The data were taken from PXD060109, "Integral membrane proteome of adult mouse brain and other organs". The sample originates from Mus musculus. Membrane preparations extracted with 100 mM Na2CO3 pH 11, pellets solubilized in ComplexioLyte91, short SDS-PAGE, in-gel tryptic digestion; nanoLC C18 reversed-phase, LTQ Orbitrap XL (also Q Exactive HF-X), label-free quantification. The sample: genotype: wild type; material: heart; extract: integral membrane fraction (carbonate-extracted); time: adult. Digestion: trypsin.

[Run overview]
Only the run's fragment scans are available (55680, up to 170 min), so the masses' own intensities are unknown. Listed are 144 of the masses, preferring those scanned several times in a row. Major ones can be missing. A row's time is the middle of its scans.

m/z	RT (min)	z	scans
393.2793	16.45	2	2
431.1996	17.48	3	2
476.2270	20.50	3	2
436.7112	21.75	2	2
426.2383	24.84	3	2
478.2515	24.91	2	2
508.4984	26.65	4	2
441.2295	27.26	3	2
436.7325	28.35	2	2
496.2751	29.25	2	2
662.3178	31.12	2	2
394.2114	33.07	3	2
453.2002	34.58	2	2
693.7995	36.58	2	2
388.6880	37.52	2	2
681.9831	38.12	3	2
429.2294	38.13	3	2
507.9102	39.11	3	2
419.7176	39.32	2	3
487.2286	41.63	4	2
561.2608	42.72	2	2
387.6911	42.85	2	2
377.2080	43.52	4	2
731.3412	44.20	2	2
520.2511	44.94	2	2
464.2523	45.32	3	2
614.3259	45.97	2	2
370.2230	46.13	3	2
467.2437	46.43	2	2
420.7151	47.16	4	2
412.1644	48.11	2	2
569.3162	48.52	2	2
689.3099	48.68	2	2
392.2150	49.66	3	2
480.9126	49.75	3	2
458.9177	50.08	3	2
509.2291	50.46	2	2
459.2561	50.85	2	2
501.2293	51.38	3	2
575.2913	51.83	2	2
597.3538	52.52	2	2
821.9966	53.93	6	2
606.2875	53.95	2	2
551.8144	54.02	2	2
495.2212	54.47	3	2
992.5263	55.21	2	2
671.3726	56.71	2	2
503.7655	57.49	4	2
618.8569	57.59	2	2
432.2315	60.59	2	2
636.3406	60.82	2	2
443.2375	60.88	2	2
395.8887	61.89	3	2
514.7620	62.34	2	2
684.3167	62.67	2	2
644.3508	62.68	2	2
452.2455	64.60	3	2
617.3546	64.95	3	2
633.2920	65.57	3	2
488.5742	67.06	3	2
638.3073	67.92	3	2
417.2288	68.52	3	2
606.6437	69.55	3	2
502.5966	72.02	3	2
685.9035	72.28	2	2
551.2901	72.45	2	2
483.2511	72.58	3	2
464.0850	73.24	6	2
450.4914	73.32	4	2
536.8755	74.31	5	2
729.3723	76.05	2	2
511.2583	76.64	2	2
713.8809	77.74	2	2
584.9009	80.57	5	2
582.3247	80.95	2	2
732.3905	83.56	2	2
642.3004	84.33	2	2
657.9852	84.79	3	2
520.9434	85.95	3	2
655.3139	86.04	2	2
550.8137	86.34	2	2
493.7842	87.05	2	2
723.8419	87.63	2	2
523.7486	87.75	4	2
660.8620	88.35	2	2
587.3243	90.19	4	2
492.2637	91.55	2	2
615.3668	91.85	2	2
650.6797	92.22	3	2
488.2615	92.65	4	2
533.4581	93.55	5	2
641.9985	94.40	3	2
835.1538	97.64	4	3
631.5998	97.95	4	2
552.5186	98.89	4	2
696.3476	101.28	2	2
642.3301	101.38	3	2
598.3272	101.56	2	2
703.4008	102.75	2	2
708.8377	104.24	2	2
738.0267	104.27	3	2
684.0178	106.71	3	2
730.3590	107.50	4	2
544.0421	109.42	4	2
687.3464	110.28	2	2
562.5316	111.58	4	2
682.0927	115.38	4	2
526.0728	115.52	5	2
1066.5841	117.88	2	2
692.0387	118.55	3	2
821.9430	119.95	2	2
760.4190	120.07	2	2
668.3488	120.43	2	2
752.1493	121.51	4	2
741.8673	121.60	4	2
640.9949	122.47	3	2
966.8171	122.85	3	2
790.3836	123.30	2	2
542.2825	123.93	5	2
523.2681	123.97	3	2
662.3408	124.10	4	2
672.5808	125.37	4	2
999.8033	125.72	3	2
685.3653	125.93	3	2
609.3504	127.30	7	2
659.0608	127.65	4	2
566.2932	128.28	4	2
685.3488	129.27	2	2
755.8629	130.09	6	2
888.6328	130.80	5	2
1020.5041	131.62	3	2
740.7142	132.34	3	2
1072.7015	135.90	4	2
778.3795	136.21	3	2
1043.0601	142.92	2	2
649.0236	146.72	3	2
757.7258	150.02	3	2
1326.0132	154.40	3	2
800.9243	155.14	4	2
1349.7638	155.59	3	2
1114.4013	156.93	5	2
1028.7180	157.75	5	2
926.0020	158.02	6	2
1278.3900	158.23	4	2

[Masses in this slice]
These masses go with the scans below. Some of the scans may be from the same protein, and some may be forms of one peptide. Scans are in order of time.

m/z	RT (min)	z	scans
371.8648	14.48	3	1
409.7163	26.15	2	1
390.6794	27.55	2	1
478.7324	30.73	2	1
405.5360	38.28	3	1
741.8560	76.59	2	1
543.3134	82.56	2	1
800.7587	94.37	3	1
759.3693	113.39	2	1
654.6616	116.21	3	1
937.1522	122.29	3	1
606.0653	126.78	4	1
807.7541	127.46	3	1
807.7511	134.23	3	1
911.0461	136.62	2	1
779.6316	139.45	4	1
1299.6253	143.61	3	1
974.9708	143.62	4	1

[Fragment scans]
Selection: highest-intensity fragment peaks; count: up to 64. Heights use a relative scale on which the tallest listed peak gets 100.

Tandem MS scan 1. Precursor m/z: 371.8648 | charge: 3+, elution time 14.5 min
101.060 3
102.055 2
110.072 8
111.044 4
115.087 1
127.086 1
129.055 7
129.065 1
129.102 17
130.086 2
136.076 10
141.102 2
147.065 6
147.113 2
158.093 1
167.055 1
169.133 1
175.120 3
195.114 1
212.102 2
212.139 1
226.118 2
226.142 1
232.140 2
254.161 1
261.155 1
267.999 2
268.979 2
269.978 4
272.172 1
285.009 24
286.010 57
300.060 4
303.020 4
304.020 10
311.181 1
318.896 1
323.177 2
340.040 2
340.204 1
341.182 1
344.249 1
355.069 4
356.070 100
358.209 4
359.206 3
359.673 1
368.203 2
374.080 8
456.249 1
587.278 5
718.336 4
Matched peaks:
147.113  y1 +K
261.155  y2 +N
358.209  y3 +P
323.177  b2 +KH[Carbamidomethyl]
129.102  y1-18
130.086  y1-17
341.182  y3-17
110.072  imm(H)
136.076  imm(Y)
Suggested sequence: KH[Carbamidomethyl]GVYNPNK (very weak); else K[Carbamidomethyl]HGVYNPNK (very weak)
Same sequence; the site is what is uncertain.

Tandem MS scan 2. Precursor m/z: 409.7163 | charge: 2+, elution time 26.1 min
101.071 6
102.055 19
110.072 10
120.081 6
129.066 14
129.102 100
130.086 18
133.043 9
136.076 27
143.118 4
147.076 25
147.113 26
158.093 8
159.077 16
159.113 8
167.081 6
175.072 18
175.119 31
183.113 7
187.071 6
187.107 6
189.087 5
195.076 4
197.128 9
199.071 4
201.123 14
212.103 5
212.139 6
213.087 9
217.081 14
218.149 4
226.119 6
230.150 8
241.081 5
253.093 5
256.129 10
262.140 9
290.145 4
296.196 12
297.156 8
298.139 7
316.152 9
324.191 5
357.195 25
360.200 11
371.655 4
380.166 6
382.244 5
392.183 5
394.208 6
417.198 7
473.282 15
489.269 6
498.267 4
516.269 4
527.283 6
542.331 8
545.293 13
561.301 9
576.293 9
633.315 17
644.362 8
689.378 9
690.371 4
Matched peaks:
147.113  y1 +K
262.140  y2 +S[Formyl]
489.269  y4 +VQ
689.378  y6 +SL
217.081  b2 +ES
129.102  y1-18
130.086  y1-17
199.071  b2-18
102.055  a1
189.087  a2
101.071  imm(Q)
Suggested sequence: ESLVQS[Formyl]K (strong)

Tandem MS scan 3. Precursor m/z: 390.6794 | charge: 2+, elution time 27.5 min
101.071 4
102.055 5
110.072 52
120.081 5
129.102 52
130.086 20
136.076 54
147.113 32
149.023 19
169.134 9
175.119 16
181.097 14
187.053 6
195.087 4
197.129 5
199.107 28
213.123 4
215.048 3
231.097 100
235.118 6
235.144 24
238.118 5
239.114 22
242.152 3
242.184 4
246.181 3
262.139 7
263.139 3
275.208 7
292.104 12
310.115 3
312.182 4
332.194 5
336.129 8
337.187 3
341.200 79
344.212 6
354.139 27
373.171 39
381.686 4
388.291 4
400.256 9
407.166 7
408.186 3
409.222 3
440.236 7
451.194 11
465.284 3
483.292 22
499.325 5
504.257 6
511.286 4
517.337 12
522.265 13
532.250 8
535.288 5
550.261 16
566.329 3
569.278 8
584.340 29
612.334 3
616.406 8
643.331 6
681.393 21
Matched peaks: nothing assigned
Suggested sequence: none found

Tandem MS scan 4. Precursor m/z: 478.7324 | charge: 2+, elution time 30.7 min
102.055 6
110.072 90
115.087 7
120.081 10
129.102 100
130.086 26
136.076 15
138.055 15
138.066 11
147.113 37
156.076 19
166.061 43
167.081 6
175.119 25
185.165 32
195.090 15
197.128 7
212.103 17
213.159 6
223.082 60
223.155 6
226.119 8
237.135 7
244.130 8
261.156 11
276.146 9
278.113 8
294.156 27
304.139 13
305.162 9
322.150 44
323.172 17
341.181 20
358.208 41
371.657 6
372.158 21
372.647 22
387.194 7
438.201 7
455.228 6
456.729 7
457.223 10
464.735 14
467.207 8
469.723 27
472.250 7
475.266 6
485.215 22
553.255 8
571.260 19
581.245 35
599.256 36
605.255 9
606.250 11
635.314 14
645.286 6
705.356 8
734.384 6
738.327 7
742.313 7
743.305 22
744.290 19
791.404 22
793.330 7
Matched peaks:
147.113  y1 +K
261.156  y2 +N
358.208  y3 +P
472.250  y4 +N
635.314  y5 +Y
734.384  y6 +V
791.404  y7 +G
166.061  b1 +[Formyl]-H
223.082  b2 +G
322.150  b3 +V
485.215  b4 +Y
599.256  b5 +N
129.102  y1-18
130.086  y1-17
244.130  y2-17
341.181  y3-17
455.228  y4-17
304.139  b3-18
467.207  b4-18
581.245  b5-18
793.330  b7-17
138.066  a1
195.090  a2
294.156  a3
571.260  a5
469.723  prec-18^2+
212.103  int NP
278.113  int YN
110.072  imm(H)
136.076  imm(Y)
Suggested sequence: [Formyl]-HGVYNPNK (strong)

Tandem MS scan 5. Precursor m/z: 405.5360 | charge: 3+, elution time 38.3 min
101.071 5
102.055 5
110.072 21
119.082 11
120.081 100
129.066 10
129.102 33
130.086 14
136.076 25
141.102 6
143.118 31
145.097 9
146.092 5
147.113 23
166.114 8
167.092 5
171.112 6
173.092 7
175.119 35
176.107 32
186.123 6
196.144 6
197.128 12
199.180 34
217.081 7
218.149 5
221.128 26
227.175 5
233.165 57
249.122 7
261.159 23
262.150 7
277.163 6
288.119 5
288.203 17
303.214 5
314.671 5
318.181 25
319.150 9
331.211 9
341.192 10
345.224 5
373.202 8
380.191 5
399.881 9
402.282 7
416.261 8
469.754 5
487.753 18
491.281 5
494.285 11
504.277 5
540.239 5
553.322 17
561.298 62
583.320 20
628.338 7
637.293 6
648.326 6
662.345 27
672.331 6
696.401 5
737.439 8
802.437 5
Matched peaks:
175.119  y1 +R
288.203  y2 +L
416.261  y3 +Q
553.322  y4 +H
277.163  y4^2+
737.439  y6 +AI
101.071  imm(Q)
102.055  imm(E)
110.072  imm(H)
Suggested sequence: TC[Carbamidomethyl]SEAIHQLR (strong)

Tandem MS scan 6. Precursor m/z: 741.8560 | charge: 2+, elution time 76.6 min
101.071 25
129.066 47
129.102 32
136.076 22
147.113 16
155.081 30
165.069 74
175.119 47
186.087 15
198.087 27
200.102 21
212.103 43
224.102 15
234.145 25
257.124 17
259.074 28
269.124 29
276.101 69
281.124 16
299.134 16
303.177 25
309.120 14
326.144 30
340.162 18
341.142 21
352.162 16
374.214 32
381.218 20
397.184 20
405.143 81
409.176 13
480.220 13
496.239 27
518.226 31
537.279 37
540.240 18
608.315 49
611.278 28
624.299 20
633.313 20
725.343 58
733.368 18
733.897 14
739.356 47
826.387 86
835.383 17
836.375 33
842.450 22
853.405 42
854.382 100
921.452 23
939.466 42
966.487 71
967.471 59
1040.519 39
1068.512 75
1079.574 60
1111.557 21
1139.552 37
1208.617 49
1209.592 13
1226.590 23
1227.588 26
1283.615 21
Matched peaks:
175.119  y1 +R
303.177  y3 +GA
374.214  y4 +A
537.279  y5 +Y
608.315  y6 +A
739.356  y7 +M
854.382  y8 +S[Formyl]
967.471  y9 +L
1068.512  y10 +T
1139.552  y11 +A
1226.590  y12 +S
1283.615  y13 +G
129.066  b2 +AG
200.102  b3 +A
257.124  b4 +G
836.375  y8-18
326.144  b5-18
397.184  b6-18
101.071  a2
186.087  int GAG
136.076  imm(Y)
1227.588  y12 isotope
Suggested sequence: AGAGSATLS[Formyl]MAYAGAR (moderate); else AGAGSAT[Formyl]LSMAYAGAR (very weak)
Same sequence; the site is what is uncertain.

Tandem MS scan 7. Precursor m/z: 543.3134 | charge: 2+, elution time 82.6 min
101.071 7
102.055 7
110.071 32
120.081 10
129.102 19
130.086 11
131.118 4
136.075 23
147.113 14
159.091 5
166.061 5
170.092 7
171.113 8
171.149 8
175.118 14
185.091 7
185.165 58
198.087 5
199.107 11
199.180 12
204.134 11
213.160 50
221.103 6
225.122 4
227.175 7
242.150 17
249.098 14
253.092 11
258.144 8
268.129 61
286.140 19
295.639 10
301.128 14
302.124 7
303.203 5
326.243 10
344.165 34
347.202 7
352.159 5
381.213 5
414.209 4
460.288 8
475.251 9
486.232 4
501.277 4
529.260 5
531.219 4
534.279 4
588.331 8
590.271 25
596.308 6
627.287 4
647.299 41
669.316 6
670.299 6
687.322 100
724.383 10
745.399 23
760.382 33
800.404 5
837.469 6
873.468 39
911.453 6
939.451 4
Matched peaks:
147.113  y1 +K
204.134  y2 +G
303.203  y3 +V
475.251  y5 +S[Formyl]G
295.639  y6^2+ +D
647.299  y7 +G
760.382  y8 +L
873.468  y9 +I
213.160  b2 +VI
326.243  b3 +I
129.102  y1-18
130.086  y1-17
185.165  a2
286.140  int LGD
Suggested sequence: VIILGDS[Formyl]GVGK (strong)

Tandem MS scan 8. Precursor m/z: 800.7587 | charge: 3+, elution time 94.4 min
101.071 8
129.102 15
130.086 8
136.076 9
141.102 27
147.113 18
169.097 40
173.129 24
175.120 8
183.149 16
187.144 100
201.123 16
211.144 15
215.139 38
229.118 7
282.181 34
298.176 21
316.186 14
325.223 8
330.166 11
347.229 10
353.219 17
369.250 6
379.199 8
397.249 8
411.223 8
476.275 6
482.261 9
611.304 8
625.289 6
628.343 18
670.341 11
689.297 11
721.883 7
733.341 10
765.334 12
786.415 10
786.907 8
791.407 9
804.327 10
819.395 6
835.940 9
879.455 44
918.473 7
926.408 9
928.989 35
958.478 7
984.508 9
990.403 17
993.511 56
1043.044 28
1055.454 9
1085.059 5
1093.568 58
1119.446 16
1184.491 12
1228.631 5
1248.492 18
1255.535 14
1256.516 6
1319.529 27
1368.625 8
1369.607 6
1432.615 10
Matched peaks:
147.113  y1 +K
347.229  y3 +SL
476.275  y4 +E
958.478  y8
1228.631  y10 +RN
835.940  y14^2+
879.455  y15^2+ +S
928.989  y16^2+ +V
993.511  y17^2+ +E
1043.044  y18^2+ +V
1093.568  y19^2+ +T
215.139  b2 +TL
316.186  b3 +T
129.102  y1-18
130.086  y1-17
984.508  y17-18^2+
1085.059  y19-17^2+
298.176  b3-18
397.249  b4-18
187.144  a2
173.129  int TV-28
201.123  int TV
229.118  int VE
330.166  int TVE
101.071  imm(Q)
Suggested sequence: TLTVEVSVETIRNPQQEESLK (very strong)
Further peaks fit a co-eluting peptide: APLAEEWDYM[Oxidation]TMK (2+), giving b2 169.097, b3 282.181, b4 353.219, y3 379.199, b5 482.261, b6 611.304, y5 689.297, y6 804.327, y7 990.403, y8 1119.446, y9 1248.492, y10 1319.529, y11 1432.615

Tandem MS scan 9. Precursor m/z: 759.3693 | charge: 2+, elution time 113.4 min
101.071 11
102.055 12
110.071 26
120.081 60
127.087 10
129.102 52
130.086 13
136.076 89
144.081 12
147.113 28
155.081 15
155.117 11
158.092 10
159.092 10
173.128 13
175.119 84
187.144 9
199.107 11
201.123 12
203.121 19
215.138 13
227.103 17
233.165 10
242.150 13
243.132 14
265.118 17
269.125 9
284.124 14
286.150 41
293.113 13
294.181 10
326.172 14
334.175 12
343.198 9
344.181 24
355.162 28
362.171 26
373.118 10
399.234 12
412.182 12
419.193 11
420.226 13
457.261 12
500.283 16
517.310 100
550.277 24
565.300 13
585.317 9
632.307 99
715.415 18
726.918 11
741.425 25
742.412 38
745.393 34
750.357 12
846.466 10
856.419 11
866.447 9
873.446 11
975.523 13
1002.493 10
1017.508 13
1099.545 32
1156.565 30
Matched peaks:
147.113  y1 +K
420.226  y3 +C[Carbamidomethyl]L
632.307  y5 +PD
745.393  y6 +L
873.446  y7 +Q
1002.493  y8 +E
1099.545  y9 +P
550.277  y9^2+
1156.565  y10 +G
362.171  b3 +[Formyl]-GYL
419.193  b4 +G
129.102  y1-18
130.086  y1-17
856.419  y7-17
334.175  a3
750.357  prec-18^2+
284.124  int GPE
326.172  int LPD
355.162  int PEQ
373.118  int PDC[Carbamidomethyl]
412.182  int GPEQ
565.300  int PEQLP
101.071  imm(Q)
102.055  imm(E)
136.076  imm(Y)
Suggested sequence: [Formyl]-GYLGPEQLPDC[Carbamidomethyl]LK (moderate)

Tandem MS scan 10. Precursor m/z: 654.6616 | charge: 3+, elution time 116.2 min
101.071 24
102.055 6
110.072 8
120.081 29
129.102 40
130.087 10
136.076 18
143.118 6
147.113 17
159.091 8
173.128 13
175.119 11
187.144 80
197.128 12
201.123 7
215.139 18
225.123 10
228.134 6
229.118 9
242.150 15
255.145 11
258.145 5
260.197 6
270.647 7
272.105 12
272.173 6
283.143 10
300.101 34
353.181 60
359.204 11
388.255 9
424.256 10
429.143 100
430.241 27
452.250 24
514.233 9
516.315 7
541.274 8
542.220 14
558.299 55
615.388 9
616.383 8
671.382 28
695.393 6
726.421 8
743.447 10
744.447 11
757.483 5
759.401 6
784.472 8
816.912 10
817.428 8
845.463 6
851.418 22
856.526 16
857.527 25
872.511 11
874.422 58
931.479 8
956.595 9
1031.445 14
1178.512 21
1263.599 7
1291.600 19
Matched peaks:
175.119  y1 +R
272.173  y2 +P
359.204  y3 +S
430.241  y4 +A
558.299  y5 +Q
671.382  y6 +I
784.472  y7 +L
759.401  y12^2+
816.912  y13^2+ +S[Formyl]
874.422  y14^2+ +D
215.139  b2 +TL
1031.445  b8
1178.512  b9 +F
1291.600  b10 +L
255.145  y2-17
541.274  y5-17
270.647  y5-18^2+
197.128  b2-18
187.144  a2
1263.599  a10
201.123  int LD-28
229.118  int LD
242.150  int IQ
101.071  imm(Q)
102.055  imm(E)
120.081  imm(F)
159.091  imm(W)
Suggested sequence: TLDS[Formyl]WRDEFLIQASPR (strong)

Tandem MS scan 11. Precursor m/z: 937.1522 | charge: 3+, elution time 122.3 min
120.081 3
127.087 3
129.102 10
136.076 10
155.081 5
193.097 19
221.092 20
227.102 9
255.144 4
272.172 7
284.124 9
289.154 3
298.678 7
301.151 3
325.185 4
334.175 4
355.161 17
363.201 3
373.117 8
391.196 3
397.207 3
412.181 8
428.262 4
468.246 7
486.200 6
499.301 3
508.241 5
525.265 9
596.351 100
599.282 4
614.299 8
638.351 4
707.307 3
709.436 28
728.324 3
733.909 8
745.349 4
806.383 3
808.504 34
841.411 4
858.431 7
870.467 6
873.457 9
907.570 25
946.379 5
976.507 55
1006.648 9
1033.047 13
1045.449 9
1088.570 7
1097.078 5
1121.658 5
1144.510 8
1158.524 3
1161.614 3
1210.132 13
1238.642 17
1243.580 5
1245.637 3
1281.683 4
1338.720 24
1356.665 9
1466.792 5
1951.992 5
Matched peaks:
272.172  y2 +PR
428.262  y4 +GV
499.301  y5 +A
596.351  y6 +P
298.678  y6^2+
709.436  y7 +I
808.504  y8 +V
907.570  y9 +V
1006.648  y10 +V
1121.658  y11 +D
1281.683  y12 +C[Carbamidomethyl]
1338.720  y13 +G
1466.792  y14 +K
733.909  y14^2+
870.467  y16^2+ +C[Carbamidomethyl]L
1951.992  y18 +PD
976.507  y18^2+
1033.047  y19^2+ +L
1097.078  y20^2+ +Q
1161.614  y21^2+ +E
1210.132  y22^2+ +P
1238.642  y23^2+ +G
221.092  b2 +GY
334.175  b3 +L
391.196  b4 +G
745.349  b7 +PEQ
858.431  b8 +L
255.144  y2-17
1088.570  y20-17^2+
599.282  b6-18
728.324  b7-17
841.411  b8-17
193.097  a2
363.201  a4
127.087  int GP-28
155.081  int GP
227.102  int PE
284.124  int GPE
325.185  int PAGV
355.161  int PEQ
373.117  int PDC[Carbamidomethyl]
397.207  int LGPE
412.181  int GPEQ
468.246  int PEQL
486.200  int LPDC[Carbamidomethyl]
614.299  int PDC[Carbamidomethyl]LK
136.076  imm(Y)
Suggested sequence: GYLGPEQLPDC[Carbamidomethyl]LKGC[Carbamidomethyl]DVVVIPAGVPR (very strong)

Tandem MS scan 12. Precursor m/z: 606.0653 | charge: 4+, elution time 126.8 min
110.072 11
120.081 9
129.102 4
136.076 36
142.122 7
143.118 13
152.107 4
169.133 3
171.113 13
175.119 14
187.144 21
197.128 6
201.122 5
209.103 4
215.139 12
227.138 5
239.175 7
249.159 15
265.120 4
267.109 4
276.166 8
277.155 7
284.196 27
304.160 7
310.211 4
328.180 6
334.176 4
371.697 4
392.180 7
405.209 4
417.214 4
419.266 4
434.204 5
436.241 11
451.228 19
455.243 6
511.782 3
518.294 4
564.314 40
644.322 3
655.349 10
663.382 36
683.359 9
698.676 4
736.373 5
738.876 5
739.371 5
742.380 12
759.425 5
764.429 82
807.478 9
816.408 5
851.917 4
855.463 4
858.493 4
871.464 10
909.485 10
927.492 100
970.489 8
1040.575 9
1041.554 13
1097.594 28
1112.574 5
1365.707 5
Matched peaks:
175.119  y1 +R
276.166  y2 +T
405.209  y3 +E
518.294  y4 +I
655.349  y5 +H
328.180  y5^2+
742.380  y6 +S
371.697  y6^2+
855.463  y7 +L
970.489  y8 +D
1112.574  y10 +AA
1365.707  y13 +PGV
683.359  y13^2+
816.408  y15^2+ +HT[Formyl]
851.917  y16^2+ +A
644.322  y18^3+ +DI
698.676  y19^3+ +Y
736.373  y20^3+ +L
215.139  b2 +LT
927.492  b8
738.876  y14-18^2+
739.371  y14-17^2+
197.128  b2-18
310.211  b3-18
909.485  b8-18
455.243  b8-18^2+
187.144  a2
143.118  int VA-28
171.113  int VA
201.122  int LS
209.103  int AH
249.159  int LY-28
267.109  int HT[Formyl]
277.155  int LY
392.180  int LYD
451.228  int IAHT[Formyl]
110.072  imm(H)
136.076  imm(Y)
Suggested sequence: LTLYDIAHT[Formyl]PGVAADLSHIETR (strong)

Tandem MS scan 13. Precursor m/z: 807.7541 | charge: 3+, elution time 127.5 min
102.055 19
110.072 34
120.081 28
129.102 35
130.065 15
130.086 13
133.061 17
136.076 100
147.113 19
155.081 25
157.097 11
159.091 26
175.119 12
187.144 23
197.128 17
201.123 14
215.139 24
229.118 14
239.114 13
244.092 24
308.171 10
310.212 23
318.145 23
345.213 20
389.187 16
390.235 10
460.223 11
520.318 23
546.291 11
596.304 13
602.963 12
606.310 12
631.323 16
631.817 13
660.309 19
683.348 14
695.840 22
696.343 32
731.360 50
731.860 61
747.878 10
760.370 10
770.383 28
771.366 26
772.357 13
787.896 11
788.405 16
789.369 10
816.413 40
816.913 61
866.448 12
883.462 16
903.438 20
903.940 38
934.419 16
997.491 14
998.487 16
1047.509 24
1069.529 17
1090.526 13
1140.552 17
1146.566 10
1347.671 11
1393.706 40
The same neutral mass as scan 12, at another charge. A modification may sit on another residue here, which would move the fragments between the two sites. Shared peaks include scan 12's b2, y1 and y15^2+.
Matched peaks:
175.119  y1 +R
546.291  y4 +IET[Formyl]
683.348  y5 +H
770.383  y6 +S
883.462  y7 +L
998.487  y8 +D
1069.529  y9 +A
1140.552  y10 +A
1393.706  y13 +PGV
747.878  y14^2+ +T
816.413  y15^2+ +H
1047.509  y19^2+
215.139  b2 +LT
606.310  b5 +LYD
866.448  y7-17
197.128  b2-18
310.212  b3-18
187.144  a2
102.055  imm(E)
110.072  imm(H)
136.076  imm(Y)
816.913  y15^2+ isotope
Suggested sequence: LTLYDIAHTPGVAADLSHIET[Formyl]R (strong)

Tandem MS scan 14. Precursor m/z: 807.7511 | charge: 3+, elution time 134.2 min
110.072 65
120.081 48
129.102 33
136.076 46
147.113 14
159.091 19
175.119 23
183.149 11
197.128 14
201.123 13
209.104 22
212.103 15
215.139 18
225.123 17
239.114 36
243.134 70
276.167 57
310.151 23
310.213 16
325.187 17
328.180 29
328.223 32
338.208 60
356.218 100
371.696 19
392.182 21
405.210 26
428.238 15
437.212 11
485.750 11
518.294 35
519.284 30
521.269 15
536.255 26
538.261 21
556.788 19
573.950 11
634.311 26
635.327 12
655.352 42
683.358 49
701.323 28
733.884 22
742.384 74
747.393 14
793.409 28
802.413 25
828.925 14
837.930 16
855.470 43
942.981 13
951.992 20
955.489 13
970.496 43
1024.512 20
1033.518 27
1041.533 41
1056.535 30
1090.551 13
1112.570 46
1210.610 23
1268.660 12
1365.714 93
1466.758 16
Same neutral mass as scan 12, at another charge, but 7 min later. A modification may sit on another residue here, which would move the fragments between the two sites. Shared peaks include scan 12's y5^2+, y6, y6^2+, y7, y8, y10, y13 and y13^2+.
Matched peaks:
175.119  y1 +R
276.167  y2 +T
405.210  y3 +E
518.294  y4 +I
655.352  y5 +H
328.180  y5^2+
742.384  y6 +S
371.696  y6^2+
855.470  y7 +L
428.238  y7^2+
970.496  y8 +D
485.750  y8^2+
1041.533  y9 +A
521.269  y9^2+
1112.570  y10 +A
556.788  y10^2+
1268.660  y12 +GV
1365.714  y13 +P
683.358  y13^2+
1466.758  y14 +T
733.884  y14^2+
802.413  y15^2+ +H
837.930  y16^2+ +A
951.992  y18^2+ +DI
1033.518  y19^2+ +Y
243.134  b2 +[Formyl]-LT
356.218  b3 +L
519.284  b4 +Y
634.311  b5 +D
747.393  b6 +I
955.489  b8 +AH
1056.535  b9 +T
1210.610  b11 +PG
1024.512  y9-17
793.409  y15-18^2+
828.925  y16-18^2+
942.981  y18-18^2+
225.123  b2-18
338.208  b3-18
215.139  a2
328.223  a3
201.123  int LS
209.104  int AH
239.114  int HT
310.151  int AHT
325.187  int PGVA
392.182  int LYD
437.212  int DIAH
110.072  imm(H)
136.076  imm(Y)
Suggested sequence: [Formyl]-LTLYDIAHTPGVAADLSHIETR (moderate); else LT[Formyl]LYDIAHTPGVAADLSHIETR (very weak)
Same sequence; the site is what is uncertain.

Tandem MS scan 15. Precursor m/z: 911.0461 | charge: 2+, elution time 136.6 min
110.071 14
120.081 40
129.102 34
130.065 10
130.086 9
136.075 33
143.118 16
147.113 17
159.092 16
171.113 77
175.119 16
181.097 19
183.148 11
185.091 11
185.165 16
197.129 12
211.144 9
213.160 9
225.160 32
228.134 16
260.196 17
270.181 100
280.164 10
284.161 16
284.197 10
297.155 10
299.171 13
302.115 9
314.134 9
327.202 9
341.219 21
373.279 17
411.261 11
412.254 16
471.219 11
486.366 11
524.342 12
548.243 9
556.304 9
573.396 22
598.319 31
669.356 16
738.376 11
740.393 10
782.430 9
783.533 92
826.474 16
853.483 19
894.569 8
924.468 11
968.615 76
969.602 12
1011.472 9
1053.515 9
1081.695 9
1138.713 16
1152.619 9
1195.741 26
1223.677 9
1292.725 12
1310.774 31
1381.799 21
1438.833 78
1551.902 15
Matched peaks:
147.113  y1 +K
260.196  y2 +L
373.279  y3 +L
486.366  y4 +L
573.396  y5 +S
783.533  y7 +PL
968.615  y9 +GQ
1081.695  y10 +I
1138.713  y11 +G
1195.741  y12 +G
1310.774  y13 +S[Formyl]
1381.799  y14 +A
1438.833  y15 +G
1551.902  y16 +L
171.113  b2 +VA
270.181  b3 +V
740.393  b9
853.483  b10 +I
129.102  y1-18
130.086  y1-17
894.569  y8-17
143.118  a2
183.148  int PL-28
185.165  int VL-28
211.144  int PL
213.160  int VL
228.134  int GGI
284.197  int AVL
299.171  int IGQ
341.219  int AVLG
411.261  int PLSL
524.342  int PLSLL
Suggested sequence: VAVLGAS[Formyl]GGIGQPLSLLLK (strong)

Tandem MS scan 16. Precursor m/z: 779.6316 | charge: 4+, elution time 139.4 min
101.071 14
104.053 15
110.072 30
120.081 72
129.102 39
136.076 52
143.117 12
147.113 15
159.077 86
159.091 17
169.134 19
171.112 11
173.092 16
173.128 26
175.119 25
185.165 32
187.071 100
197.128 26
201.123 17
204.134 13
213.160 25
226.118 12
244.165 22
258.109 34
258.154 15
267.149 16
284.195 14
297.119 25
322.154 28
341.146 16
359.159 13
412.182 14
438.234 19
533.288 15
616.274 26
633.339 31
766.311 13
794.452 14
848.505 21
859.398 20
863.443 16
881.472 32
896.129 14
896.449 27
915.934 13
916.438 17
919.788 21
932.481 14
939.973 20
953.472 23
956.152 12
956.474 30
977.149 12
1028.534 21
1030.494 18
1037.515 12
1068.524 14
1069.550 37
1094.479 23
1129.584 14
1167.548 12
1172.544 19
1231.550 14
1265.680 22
Matched peaks:
175.119  y1 +R
322.154  y2 +M[Oxidation]
766.311  y6
1094.479  y9 +SIQ
1231.550  y10 +H
616.274  y10^2+
859.398  y14^2+
915.934  y15^2+ +L
919.788  y23^3+
953.472  y24^3+ +T
977.149  y25^3+ +A
187.071  b2 +DA
258.109  b3 +A
359.159  b4 +T
1172.544  b11
258.154  y2-64
1030.494  y9-64
1167.548  y10-64
341.146  b4-18
412.182  b5-18
159.077  a2
101.071  imm(Q)
104.053  imm(M)
110.072  imm(H)
916.438  y15^2+ isotope
Suggested sequence: DAATAVEQEKEILLEMIHSIQNSQDM[Oxidation]R (strong)

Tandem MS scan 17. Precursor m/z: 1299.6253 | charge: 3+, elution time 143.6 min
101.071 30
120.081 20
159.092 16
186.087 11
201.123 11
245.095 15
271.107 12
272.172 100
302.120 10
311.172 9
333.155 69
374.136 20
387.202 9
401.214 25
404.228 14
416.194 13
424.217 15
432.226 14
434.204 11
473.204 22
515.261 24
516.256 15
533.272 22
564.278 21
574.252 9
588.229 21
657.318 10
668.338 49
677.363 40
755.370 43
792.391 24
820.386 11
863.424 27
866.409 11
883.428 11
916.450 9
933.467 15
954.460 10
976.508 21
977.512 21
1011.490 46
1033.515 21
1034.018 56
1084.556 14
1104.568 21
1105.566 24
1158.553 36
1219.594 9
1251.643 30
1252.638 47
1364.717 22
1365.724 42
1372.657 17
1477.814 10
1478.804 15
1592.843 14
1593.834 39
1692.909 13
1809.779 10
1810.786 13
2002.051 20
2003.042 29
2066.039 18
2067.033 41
Matched peaks:
424.217  y4
668.338  y6 +PF
755.370  y7 +S
883.428  y8 +Q
954.460  y9 +A
1011.490  y10 +G
1158.553  y11 +F
1372.657  y13 +DV
1809.779  y16 +NC[Carbamidomethyl]Y
657.318  b6
820.386  b7 +Y
933.467  b8 +L
1219.594  b11 +SQA
866.409  y8-17
201.123  a2
387.202  int TVW
101.071  imm(Q)
120.081  imm(F)
159.092  imm(W)
1810.786  y16 isotope
Suggested sequence: DLDKANYLSQALQAGTVWINC[Carbamidomethyl]YDVFGAQSPFGGYK (strong)
Further peaks fit a co-eluting peptide: FGQVTPM[Oxidation]EVDILFQLADLYEPR (2+), giving y2 272.172, b3 333.155, y3 401.214, b4 432.226, b5 533.272, y4 564.278, y5 677.363, y6 792.391, y7 863.424, y8 976.508, y9 1104.568, y11 1364.717

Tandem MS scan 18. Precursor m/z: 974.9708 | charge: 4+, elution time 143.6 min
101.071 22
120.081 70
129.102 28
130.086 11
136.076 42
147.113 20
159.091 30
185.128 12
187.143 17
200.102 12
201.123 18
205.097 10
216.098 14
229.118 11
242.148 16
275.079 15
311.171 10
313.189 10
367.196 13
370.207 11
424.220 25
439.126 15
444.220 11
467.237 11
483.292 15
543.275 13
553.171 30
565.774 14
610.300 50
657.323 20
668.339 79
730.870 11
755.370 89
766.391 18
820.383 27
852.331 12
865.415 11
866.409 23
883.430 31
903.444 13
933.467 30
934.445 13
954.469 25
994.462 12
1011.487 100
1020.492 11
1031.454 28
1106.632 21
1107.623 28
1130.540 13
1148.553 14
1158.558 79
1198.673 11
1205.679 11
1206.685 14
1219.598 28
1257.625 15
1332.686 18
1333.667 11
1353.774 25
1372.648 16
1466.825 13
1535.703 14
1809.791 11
The same neutral mass as scan 17, in a different charge state and at about the same time. The peaks in common include that scan's y6, y7, y8, y9, y10, y11, y13 and y16.
Matched peaks:
147.113  y1 +K
367.196  y3 +GY
424.220  y4 +G
668.339  y6 +PF
755.370  y7 +S
883.430  y8 +Q
954.469  y9 +A
1011.487  y10 +G
1158.558  y11 +F
1257.625  y12 +V
1372.648  y13 +D
1535.703  y14 +Y
1809.791  y16 +NC[Carbamidomethyl]
229.118  b2 +DL
543.275  b5 +DKA
657.323  b6 +N
820.383  b7 +Y
933.467  b8 +L
467.237  b8^2+
1020.492  b9 +S
1148.553  b10 +Q
1219.598  b11 +A
610.300  b11^2+
1332.686  b12 +L
730.870  b13^2+ +Q
766.391  b14^2+ +A
129.102  y1-18
130.086  y1-17
865.415  y8-18
866.409  y8-17
994.462  y10-17
1130.540  b10-18
565.774  b10-18^2+
201.123  a2
185.128  int AL
200.102  int QA
205.097  int FG
216.098  int SQ
242.148  int LQ
275.079  int NC[Carbamidomethyl]
313.189  int QAL
370.207  int LQAG
439.126  int C[Carbamidomethyl]YD
444.220  int GTVW
553.171  int NC[Carbamidomethyl]YD
101.071  imm(Q)
120.081  imm(F)
136.076  imm(Y)
159.091  imm(W)
Suggested sequence: DLDKANYLSQALQAGTVWINC[Carbamidomethyl]YDVFGAQSPFGGYK (very strong)

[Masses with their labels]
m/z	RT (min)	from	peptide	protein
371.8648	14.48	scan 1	KH[Carbamidomethyl]GVYNPNK (only a guess)	Mdh2, if the peptide is right
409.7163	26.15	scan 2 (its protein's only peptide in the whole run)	ESLVQS[Formyl]K	Fam210b (rests on one peptide)
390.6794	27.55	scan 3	not assigned	-
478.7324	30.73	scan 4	[Formyl]-HGVYNPNK	Mdh2
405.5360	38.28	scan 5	TC[Carbamidomethyl]SEAIHQLR	Stx18
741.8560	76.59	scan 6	AGAGSATLS[Formyl]MAYAGAR (site uncertain)	Mdh2
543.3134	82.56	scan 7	VIILGDS[Formyl]GVGK	Rab7a
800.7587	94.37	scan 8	TLTVEVSVETIRNPQQEESLK	Bag2
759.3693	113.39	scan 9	[Formyl]-GYLGPEQLPDC[Carbamidomethyl]LK (uncertain)	Mdh2, if the peptide is right
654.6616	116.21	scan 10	TLDS[Formyl]WRDEFLIQASPR	Rab7a
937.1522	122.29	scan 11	GYLGPEQLPDC[Carbamidomethyl]LKGC[Carbamidomethyl]DVVVIPAGVPR	Mdh2
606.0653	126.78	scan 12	LTLYDIAHT[Formyl]PGVAADLSHIETR	Mdh2
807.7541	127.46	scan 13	LTLYDIAHTPGVAADLSHIET[Formyl]R	Mdh2
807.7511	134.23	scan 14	[Formyl]-LTLYDIAHTPGVAADLSHIETR (site uncertain)	Mdh2
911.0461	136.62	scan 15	VAVLGAS[Formyl]GGIGQPLSLLLK	Mdh2
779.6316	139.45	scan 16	DAATAVEQEKEILLEMIHSIQNSQDM[Oxidation]R	Bag2
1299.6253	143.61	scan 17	DLDKANYLSQALQAGTVWINC[Carbamidomethyl]YDVFGAQSPFGGYK	Aldh2
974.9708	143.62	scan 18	DLDKANYLSQALQAGTVWINC[Carbamidomethyl]YDVFGAQSPFGGYK	Aldh2

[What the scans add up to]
- Scans 4, 6, 11, 12, 13, 14 and 15: 5 peptides of Malate dehydrogenase, mitochondrial (Mdh2, P08249). These scans cover residues 27-45, 53-74, 79-104, 158-165 and 242-257 of its 338 residues. Scans 1 and 9 may belong here too.
- Scans 7 and 10: 2 peptides of Ras-related protein Rab-7a (Rab7a, P51150). These scans cover residues 11-21 and 98-113 of its 207 residues.
- Scans 8 and 16: 2 peptides of BAG family molecular chaperone regulator 2 (Bag2, Q91YN9). These scans cover residues 44-70 and 91-111 of its 210 residues.